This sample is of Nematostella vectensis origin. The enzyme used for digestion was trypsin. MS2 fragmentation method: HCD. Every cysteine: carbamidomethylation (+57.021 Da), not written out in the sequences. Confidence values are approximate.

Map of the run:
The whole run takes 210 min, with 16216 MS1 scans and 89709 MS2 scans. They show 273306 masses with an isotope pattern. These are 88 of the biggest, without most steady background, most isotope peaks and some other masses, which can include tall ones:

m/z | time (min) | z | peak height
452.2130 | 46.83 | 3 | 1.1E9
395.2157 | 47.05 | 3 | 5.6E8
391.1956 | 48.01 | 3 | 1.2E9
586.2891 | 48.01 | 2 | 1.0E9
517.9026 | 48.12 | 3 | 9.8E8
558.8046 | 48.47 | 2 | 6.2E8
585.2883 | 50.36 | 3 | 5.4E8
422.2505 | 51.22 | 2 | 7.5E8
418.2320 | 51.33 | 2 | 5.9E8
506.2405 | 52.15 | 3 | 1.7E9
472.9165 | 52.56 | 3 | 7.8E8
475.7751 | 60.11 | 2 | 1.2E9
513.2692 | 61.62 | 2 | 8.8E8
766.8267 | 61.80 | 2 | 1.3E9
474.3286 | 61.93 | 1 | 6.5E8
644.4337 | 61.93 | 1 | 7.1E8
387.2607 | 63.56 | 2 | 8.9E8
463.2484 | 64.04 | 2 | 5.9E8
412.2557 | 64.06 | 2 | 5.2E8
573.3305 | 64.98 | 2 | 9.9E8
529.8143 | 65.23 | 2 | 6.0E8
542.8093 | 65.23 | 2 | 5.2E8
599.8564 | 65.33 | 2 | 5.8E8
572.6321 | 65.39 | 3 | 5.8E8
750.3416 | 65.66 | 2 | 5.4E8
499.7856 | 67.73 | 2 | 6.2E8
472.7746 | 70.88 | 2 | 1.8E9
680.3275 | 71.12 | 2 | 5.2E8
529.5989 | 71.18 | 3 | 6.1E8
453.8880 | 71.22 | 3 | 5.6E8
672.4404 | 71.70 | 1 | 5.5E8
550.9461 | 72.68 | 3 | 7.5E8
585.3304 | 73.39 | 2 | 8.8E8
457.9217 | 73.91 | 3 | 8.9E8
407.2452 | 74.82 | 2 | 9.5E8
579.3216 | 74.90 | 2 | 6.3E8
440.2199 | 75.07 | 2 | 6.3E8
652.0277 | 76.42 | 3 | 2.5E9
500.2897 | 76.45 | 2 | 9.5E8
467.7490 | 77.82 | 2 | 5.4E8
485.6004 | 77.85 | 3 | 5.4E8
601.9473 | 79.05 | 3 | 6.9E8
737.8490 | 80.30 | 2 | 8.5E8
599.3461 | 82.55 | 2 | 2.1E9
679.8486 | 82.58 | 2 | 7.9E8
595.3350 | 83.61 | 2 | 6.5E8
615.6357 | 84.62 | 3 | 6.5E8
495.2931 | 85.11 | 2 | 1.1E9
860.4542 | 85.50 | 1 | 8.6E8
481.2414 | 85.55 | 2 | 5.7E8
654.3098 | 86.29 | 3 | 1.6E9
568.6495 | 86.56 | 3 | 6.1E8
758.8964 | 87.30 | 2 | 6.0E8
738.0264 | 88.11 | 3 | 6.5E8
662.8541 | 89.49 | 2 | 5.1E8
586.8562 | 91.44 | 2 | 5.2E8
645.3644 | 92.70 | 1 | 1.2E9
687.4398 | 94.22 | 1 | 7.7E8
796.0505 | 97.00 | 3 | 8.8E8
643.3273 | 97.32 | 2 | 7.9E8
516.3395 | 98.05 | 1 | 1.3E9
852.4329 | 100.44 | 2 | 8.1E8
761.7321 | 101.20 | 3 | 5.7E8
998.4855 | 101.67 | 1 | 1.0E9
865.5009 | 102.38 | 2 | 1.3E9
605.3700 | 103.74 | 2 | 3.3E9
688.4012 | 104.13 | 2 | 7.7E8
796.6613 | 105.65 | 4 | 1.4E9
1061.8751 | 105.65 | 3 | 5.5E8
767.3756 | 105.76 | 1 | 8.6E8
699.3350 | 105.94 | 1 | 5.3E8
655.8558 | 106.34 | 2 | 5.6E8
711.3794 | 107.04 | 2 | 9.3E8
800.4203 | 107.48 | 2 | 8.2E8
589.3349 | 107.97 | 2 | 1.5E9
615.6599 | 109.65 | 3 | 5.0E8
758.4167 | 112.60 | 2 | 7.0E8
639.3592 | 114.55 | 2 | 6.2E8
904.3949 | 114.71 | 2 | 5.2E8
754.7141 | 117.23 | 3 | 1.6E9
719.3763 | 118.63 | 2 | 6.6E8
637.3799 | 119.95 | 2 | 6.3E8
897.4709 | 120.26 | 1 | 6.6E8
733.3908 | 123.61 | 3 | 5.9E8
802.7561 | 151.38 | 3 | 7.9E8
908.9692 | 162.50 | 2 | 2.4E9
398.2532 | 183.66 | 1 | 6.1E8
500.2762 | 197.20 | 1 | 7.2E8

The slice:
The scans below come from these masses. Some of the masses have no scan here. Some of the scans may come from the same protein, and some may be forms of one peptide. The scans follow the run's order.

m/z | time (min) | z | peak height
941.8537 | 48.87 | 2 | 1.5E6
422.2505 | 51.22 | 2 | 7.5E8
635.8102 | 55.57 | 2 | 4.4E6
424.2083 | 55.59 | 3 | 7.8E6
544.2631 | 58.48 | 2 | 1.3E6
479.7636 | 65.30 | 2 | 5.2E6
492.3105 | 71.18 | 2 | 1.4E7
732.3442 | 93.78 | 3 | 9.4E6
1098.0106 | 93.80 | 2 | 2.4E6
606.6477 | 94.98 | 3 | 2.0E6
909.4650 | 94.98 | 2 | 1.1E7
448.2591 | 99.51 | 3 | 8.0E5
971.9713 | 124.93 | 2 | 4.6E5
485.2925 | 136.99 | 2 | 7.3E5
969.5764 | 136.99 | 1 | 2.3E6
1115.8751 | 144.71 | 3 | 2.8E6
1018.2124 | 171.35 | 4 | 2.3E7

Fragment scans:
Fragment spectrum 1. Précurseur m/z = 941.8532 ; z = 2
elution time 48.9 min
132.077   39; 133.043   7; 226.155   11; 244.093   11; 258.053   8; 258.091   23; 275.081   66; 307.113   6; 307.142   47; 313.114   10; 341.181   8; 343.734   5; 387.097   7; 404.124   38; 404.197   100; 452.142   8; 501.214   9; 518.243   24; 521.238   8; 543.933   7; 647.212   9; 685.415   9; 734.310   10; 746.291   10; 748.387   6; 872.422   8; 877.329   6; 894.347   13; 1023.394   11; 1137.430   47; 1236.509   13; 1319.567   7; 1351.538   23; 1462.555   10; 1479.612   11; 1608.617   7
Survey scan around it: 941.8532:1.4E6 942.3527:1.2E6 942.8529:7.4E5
Sequences that fit:
#1 NCEQDVNECSENPCK (firm, 99%)
Ion assignments: Imm-C(cam) 133.043; internal QD 244.093; b2-NH3+ 258.053; internal PC 258.091; b2+ 275.081; y2+ 307.142; b3-NH3+ 387.097; b3+ 404.124; y3+ 404.197; y4-NH3+ 501.214; y4+ 518.243; b5+ 647.212; y6+ 734.310; b6+ 746.291; y7-NH3+ 877.329; y7+ 894.347; y8+ 1023.394; y9+ 1137.430; y10+ 1236.509; y11+ 1351.538; y12-NH3+ 1462.555; y12+ 1479.612; y13+ 1608.617

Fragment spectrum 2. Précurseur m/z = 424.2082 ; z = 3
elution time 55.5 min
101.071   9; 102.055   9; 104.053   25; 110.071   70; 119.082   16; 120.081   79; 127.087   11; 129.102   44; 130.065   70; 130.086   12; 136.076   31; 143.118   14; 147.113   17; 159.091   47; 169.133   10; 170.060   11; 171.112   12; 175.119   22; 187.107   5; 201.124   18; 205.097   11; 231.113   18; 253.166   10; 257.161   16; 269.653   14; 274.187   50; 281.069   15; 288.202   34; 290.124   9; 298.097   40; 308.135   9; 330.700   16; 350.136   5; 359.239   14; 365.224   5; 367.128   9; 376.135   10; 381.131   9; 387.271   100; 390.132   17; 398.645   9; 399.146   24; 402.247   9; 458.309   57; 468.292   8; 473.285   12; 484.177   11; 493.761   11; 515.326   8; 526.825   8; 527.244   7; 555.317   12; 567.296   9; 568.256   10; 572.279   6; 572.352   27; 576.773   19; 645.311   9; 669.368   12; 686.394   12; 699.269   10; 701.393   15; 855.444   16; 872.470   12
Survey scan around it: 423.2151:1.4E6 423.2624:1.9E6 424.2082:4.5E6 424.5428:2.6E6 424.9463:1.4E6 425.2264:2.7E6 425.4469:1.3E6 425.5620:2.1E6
Sequences that fit:
#1 TCHWNNAIRV (firm, 99%)
Ion assignments: Imm-H 110.071; Imm-W 159.091; y2-NH3+ 257.161; y2+ 274.187; internal CH 298.097; b5++ 350.136; b3-H2O+ 381.131; y3+ 387.271; b6-NH3++ 398.645; b3+ 399.146; y4+ 458.309; internal CHW 484.177; y5+ 572.352; y9-NH3++ 576.773; y6-NH3+ 669.368; y6+ 686.394; b5+ 699.269; y7-NH3+ 855.444; y7+ 872.470

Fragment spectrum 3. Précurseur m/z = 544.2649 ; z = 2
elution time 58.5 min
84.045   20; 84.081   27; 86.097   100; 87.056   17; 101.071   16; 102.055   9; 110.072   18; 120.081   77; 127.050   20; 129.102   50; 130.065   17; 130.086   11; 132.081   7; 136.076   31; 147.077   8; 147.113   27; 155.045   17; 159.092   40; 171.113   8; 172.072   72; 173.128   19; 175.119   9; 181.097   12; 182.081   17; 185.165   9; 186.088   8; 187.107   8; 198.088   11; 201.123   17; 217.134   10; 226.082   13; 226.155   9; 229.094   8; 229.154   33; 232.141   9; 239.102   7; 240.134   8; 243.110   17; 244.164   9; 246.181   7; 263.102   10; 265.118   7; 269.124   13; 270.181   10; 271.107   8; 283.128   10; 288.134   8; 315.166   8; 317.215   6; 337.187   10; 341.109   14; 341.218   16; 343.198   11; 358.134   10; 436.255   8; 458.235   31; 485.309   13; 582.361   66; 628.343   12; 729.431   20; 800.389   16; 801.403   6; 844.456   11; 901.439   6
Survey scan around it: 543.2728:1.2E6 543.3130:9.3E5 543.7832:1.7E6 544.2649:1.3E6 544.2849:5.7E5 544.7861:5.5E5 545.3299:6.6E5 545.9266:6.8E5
Sequences that fit:
#1 WTGDGIPEGR (fair, 80%)
#2 another sequence or form (speculative, 20%)
Ion assignments: Imm-E-H2O 84.045; Imm-L/I 86.097; Imm-E 102.055; Imm-W 159.092; y1+ 175.119; y2+ 232.141; b2+ 288.134; y4+ 458.235; y6+ 628.343; y8+ 800.389; y9+ 901.439

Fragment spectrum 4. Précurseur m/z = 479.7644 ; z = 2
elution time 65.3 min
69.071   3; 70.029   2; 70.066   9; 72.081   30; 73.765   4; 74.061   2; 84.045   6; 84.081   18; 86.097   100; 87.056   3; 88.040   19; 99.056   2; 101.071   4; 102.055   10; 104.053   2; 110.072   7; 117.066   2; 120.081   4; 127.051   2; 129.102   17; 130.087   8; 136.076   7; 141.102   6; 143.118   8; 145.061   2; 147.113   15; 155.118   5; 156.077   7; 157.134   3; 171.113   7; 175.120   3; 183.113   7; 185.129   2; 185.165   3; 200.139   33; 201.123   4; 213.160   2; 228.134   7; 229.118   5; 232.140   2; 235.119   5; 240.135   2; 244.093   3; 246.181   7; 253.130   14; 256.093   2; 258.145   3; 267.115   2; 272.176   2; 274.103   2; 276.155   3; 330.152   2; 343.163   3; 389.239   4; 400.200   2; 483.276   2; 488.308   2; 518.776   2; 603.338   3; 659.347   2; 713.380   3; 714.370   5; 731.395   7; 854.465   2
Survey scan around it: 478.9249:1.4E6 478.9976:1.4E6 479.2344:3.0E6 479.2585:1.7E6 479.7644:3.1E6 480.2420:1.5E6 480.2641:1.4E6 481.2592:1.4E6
Sequences that fit:
#1 NIQDVLEK (firm, 99%)
Ion assignments: Imm-V 72.081; Imm-E-H2O 84.045; Imm-K-NH3 84.081; Imm-L/I 86.097; a1+ 87.056; Imm-D 88.040; Imm-Q 101.071; Imm-E 102.055; y1-H2O+ 129.102; y1-NH3+ 130.087; y1+ 147.113; internal VL-CO 185.165; a2+ 200.139; internal VL 213.160; b2+ 228.134; internal QD 244.093; y2-H2O+ 258.145; y2+ 276.155; internal QDV 343.163; y3+ 389.239; y4+ 488.308; y5+ 603.338; y6-H2O+ 713.380; y6-NH3+ 714.370; y6+ 731.395

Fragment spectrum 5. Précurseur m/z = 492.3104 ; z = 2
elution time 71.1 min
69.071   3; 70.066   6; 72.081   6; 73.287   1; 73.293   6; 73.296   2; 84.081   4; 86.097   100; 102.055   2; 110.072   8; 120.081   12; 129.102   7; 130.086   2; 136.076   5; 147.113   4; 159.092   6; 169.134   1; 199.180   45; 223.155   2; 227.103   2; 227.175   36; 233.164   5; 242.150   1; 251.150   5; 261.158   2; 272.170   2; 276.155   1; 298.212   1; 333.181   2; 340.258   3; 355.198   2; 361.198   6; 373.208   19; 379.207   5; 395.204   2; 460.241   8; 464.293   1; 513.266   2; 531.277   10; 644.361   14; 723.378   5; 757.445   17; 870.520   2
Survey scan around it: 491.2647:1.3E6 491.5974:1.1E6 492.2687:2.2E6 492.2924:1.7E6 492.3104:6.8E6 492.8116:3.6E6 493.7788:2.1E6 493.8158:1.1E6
Sequences that fit:
#1 ILILASPEK (firm, 99%)
Ion assignments: Imm-P 70.066; Imm-K-NH3 84.081; Imm-L/I 86.097; Imm-E 102.055; y1-H2O+ 129.102; y1-NH3+ 130.086; y1+ 147.113; a2+ 199.180; internal PE 227.103; b2+ 227.175; y2+ 276.155; internal ILA 298.212; b3+ 340.258; y3-H2O+ 355.198; y3+ 373.208; y4+ 460.241; y5-H2O+ 513.266; y5+ 531.277; y6+ 644.361; y7+ 757.445

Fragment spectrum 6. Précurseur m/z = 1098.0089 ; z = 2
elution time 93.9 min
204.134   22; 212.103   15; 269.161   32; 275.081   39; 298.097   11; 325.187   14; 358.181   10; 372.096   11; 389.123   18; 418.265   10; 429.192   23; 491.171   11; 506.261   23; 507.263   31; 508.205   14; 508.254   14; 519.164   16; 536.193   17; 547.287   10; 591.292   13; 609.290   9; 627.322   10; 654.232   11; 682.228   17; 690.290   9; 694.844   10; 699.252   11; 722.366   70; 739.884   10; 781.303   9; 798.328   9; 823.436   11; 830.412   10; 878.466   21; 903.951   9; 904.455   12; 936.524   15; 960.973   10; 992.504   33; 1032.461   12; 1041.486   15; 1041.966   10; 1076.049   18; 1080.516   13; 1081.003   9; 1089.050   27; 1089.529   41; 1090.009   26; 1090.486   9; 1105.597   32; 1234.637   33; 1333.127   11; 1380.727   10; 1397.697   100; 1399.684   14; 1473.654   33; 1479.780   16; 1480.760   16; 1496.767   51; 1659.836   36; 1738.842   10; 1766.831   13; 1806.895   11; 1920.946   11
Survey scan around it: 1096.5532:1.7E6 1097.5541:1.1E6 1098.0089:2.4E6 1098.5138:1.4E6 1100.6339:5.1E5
Sequences that fit:
#1 NCGGFYVYELNRPPVCHL (firm, 99%)
Ion assignments: y2+ 269.161; b2+ 275.081; internal CH 298.097; b4-NH3+ 372.096; b4+ 389.123; y3+ 429.192; b5-NH3+ 519.164; b5+ 536.193; b6-NH3+ 682.228; b6+ 699.252; y6+ 722.366; y12-H2O++ 739.884; b7-NH3+ 781.303; b7+ 798.328; y13++ 830.412; y7+ 878.466; y14++ 903.951; y14++ isotope 904.455; y16++ 960.973; y8+ 992.504; b17++ 1032.461; y9+ 1105.597; y10+ 1234.637; y11+ 1397.697; b12+ 1473.654; y12+ 1496.767; y13+ 1659.836; a15+ 1738.842; b15+ 1766.831; y14+ 1806.895; y16+ 1920.946

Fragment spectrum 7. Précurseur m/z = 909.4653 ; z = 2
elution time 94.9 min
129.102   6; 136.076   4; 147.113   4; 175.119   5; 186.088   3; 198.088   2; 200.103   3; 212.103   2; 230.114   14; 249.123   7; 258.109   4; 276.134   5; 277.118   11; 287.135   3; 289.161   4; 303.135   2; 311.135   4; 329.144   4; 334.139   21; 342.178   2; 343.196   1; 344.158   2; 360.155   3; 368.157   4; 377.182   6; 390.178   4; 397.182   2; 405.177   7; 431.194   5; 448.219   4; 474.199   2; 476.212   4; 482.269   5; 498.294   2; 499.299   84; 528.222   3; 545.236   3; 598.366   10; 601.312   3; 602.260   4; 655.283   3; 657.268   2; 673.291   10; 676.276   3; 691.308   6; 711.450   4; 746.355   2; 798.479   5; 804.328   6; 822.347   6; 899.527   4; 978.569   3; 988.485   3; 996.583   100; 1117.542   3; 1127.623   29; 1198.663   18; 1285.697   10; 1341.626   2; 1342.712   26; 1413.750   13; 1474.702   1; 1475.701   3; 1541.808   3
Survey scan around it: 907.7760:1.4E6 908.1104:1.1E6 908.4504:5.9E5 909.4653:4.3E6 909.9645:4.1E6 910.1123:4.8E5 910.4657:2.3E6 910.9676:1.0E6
Sequences that fit:
#1 FEGAAGSAMPTSLVPINR (firm, 99%)
Ion assignments: y1+ 175.119; internal GAA 200.103; a2+ 249.123; internal EGA 258.109; b2+ 277.118; internal AAGS 287.135; y2+ 289.161; internal EGAA 329.144; b3+ 334.139; a4+ 377.182; b4+ 405.177; a5+ 448.219; b5+ 476.212; y4-NH3+ 482.269; internal PTSLV 498.294; y4+ 499.299; y5+ 598.366; b7-H2O+ 602.260; b8-H2O+ 673.291; b8+ 691.308; y6+ 711.450; y7+ 798.479; b9-H2O+ 804.328; b9+ 822.347; y8+ 899.527; y9-H2O+ 978.569; y9+ 996.583; y10+ 1127.623; y11+ 1198.663; y12+ 1285.697; y13+ 1342.712; y14+ 1413.750; y16+ 1541.808

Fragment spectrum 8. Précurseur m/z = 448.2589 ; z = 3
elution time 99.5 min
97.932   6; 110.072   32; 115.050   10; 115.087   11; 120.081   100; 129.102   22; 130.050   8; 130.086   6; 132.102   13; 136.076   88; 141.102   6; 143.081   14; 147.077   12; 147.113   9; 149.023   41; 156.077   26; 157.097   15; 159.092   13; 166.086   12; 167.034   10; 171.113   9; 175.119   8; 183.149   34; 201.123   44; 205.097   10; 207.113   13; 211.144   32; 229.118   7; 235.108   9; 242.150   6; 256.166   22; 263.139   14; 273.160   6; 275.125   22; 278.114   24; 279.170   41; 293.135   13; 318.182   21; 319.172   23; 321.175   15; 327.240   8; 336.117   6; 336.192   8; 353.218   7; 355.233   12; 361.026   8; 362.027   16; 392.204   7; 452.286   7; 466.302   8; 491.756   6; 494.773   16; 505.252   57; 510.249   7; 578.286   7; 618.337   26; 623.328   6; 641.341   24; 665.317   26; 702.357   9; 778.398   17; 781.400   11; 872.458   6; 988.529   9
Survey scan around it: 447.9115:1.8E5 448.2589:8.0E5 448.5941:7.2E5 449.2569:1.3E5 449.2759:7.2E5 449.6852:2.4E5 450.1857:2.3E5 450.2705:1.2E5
Sequences that fit:
#1 VGVVPIISWVHH (firm, 99%)
Ion assignments: Imm-H 110.072; a2+ 129.102; y1+ 156.077; b2+ 157.097; Imm-W 159.092; b3+ 256.166; y2-H2O+ 275.125; y2+ 293.135; a4+ 327.240; internal GVVP 353.218; b4+ 355.233; y3+ 392.204; b5+ 452.286; y8++ 494.773; internal SWVH 510.249; y4+ 578.286; y5+ 665.317; y6+ 778.398; y8+ 988.529

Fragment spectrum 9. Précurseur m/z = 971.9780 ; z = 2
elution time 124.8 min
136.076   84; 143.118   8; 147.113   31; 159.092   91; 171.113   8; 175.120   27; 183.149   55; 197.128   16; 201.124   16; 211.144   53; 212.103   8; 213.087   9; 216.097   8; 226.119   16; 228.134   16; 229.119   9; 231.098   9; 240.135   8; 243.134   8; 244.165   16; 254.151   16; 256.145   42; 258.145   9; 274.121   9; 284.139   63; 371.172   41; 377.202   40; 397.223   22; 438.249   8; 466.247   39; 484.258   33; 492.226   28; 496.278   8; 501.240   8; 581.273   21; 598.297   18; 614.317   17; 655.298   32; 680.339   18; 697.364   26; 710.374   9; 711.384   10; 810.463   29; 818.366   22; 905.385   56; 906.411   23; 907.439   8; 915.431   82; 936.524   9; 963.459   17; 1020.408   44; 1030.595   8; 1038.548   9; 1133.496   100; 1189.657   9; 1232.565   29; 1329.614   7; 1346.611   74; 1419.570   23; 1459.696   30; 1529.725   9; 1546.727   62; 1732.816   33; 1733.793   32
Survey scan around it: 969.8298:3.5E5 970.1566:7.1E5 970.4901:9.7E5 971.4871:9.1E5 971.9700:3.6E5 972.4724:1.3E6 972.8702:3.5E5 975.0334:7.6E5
Sequences that fit:
#1 IPWSLNVLDSYYDTEK (firm, 99%)
Ion assignments: Imm-Y 136.076; y1+ 147.113; Imm-W 159.092; a2+ 183.149; internal SL 201.124; b2+ 211.144; internal TE-H2O 213.087; internal LN 228.134; internal LD 229.119; internal TE 231.098; internal PW-CO 256.145; y2-H2O+ 258.145; internal WS 274.121; internal PW 284.139; internal PWS 371.172; y3+ 377.202; b3+ 397.223; b4-H2O+ 466.247; b4+ 484.258; y4+ 492.226; internal PWSLN 598.297; y5+ 655.298; internal PWSLNV 697.364; b6+ 711.384; b7+ 810.463; y6+ 818.366; y7+ 905.385; y15++ 915.431; precursor-NH3++ 963.459; y8+ 1020.408; b9+ 1038.548; y9+ 1133.496; y10+ 1232.565; y11+ 1346.611; y12+ 1459.696; y13+ 1546.727; y14+ 1732.816

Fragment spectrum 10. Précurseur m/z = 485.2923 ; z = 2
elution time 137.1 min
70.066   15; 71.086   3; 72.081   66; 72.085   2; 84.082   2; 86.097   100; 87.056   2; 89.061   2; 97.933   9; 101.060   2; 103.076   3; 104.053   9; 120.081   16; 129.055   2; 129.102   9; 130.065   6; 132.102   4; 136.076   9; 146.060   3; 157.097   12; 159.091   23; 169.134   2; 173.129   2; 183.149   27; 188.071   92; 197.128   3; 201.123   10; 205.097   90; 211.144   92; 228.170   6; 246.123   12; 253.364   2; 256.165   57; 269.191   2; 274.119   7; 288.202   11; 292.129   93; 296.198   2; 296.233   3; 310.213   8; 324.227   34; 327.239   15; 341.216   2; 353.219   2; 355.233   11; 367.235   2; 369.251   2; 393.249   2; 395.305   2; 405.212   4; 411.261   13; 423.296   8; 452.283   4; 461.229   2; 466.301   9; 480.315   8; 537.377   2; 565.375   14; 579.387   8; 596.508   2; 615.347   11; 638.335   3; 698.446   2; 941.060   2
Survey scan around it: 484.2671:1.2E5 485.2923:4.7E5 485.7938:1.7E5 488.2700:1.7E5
Against scan 8, this peptide measures about 373.18 Da lighter. The peaks in common include that scan's b2+, b3+, b4+ and b5+. Shifted by that mass: that scan's y4+ to 205.097 (y1+ here), y5+ to 292.129 (y2+ here), y6+ to 405.212 (y3+ here), y8+ to 615.347 (y5+ here).
Sequences that fit:
#1 VGVVPIISW (firm, 99%)
Ion assignments: Imm-P 70.066; Imm-V 72.081; Imm-L/I 86.097; a2+ 129.102; b2+ 157.097; Imm-W 159.091; internal VP-CO 169.134; internal IS-CO 173.129; internal PI-CO 183.149; internal VP 197.128; internal IS 201.123; y1+ 205.097; internal PI 211.144; a3+ 228.170; b3+ 256.165; y2-H2O+ 274.119; y2+ 292.129; internal VVP 296.198; internal VPI 310.213; internal PII 324.227; a4+ 327.239; internal GVVP 353.219; b4+ 355.233; y3+ 405.212; internal PIIS 411.261; internal VPII 423.296; b5+ 452.283; a6+ 537.377; b6+ 565.375; y5+ 615.347

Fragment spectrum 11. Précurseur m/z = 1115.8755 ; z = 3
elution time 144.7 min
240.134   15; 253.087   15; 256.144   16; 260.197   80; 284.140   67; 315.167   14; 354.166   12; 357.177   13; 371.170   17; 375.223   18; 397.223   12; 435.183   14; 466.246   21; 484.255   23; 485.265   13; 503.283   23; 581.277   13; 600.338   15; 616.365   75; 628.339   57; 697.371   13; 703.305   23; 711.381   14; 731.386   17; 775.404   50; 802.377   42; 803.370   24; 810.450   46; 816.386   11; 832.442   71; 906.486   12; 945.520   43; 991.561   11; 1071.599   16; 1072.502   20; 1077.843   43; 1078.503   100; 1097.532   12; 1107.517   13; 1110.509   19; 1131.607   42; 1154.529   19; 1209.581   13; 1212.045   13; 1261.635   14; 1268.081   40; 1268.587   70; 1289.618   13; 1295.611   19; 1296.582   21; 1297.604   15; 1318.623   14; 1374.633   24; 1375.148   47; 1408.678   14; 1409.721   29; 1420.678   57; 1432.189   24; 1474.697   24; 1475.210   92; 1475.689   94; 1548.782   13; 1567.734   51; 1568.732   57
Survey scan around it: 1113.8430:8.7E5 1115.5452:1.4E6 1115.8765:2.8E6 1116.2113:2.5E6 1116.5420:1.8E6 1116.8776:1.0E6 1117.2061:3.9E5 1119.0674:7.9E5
Sequences that fit:
#1 IPWSLNVLDSYYDTEKCEWLTDIQDIK selected as M+1 (firm, 99%)
Ion assignments: y2+ 260.197; internal SLN 315.167; internal DIQ 357.177; internal PWS 371.170; y3+ 375.223; b3+ 397.223; b4-H2O+ 466.246; b4+ 484.255; y4+ 503.283; y5+ 616.365; internal PWSLNV 697.371; b6+ 711.381; y6+ 731.386; b7+ 810.450; y7+ 832.442; y8+ 945.520; y26+++ 1077.843; b18++ 1107.517; y17++ 1110.509; y9+ 1131.607; y20++ 1268.081; y20++ isotope 1268.587; y22++ 1374.633; y11+ 1420.678; y24++ 1474.697; y24++ isotope 1475.210; y12+ 1548.782; y25++ 1567.734

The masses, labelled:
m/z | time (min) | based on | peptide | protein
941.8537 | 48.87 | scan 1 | NCEQDVNECSENPCK | a variant or close relative of EGF-like domain-containing protein (A7RHH9)
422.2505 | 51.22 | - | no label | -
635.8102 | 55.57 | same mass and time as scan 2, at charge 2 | TCHWNNAIRV | EGF-like domain-containing protein (A7RHH9)
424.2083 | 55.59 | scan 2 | TCHWNNAIRV | EGF-like domain-containing protein (A7RHH9)
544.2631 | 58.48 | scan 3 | WTGDGIPEGR (uncertain) | Glycoside hydrolase family 5 domain-containing protein (A7STC8), if the peptide is right
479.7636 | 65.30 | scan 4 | NIQDVLEK | Glycoside hydrolase family 5 domain-containing protein (A7STC8)
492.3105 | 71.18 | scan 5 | ILILASPEK | Glycoside hydrolase family 5 domain-containing protein (A7STC8)
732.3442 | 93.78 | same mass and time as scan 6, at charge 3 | NCGGFYVYELNRPPVCHL | EGF-like domain-containing protein (A7RHH9)
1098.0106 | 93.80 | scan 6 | NCGGFYVYELNRPPVCHL | EGF-like domain-containing protein (A7RHH9)
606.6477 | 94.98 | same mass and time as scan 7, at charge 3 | FEGAAGSAMPTSLVPINR | EGF-like domain-containing protein (A7RHH9)
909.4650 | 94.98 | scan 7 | FEGAAGSAMPTSLVPINR | EGF-like domain-containing protein (A7RHH9)
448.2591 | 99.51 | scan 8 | VGVVPIISWVHH | Glycoside hydrolase family 5 domain-containing protein (A7STC8)
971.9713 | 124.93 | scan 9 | IPWSLNVLDSYYDTEK | Glycoside hydrolase family 5 domain-containing protein (A7STC8)
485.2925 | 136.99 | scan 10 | VGVVPIISW | Glycoside hydrolase family 5 domain-containing protein (A7STC8)
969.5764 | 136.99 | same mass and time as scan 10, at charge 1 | VGVVPIISW | Glycoside hydrolase family 5 domain-containing protein (A7STC8)
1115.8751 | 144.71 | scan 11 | IPWSLNVLDSYYDTEKCEWLTDIQDIK selected as M+1 | Glycoside hydrolase family 5 domain-containing protein (A7STC8)
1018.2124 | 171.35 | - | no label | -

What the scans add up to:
- Scans 1, 2, 6 and 7: 4 peptides of EGF-like domain-containing protein (NEMVEDRAFT_v1g197208, A7RHH9) or of its close relatives.
- Scans 4, 5, 8, 9, 10 and 11: 6 peptides of Glycoside hydrolase family 5 domain-containing protein (NEMVEDRAFT_v1g247291, A7STC8). These scans cover residues 54-61, 101-112, 194-202 and 308-334 of its 1070 residues. Scan 3 may belong here too.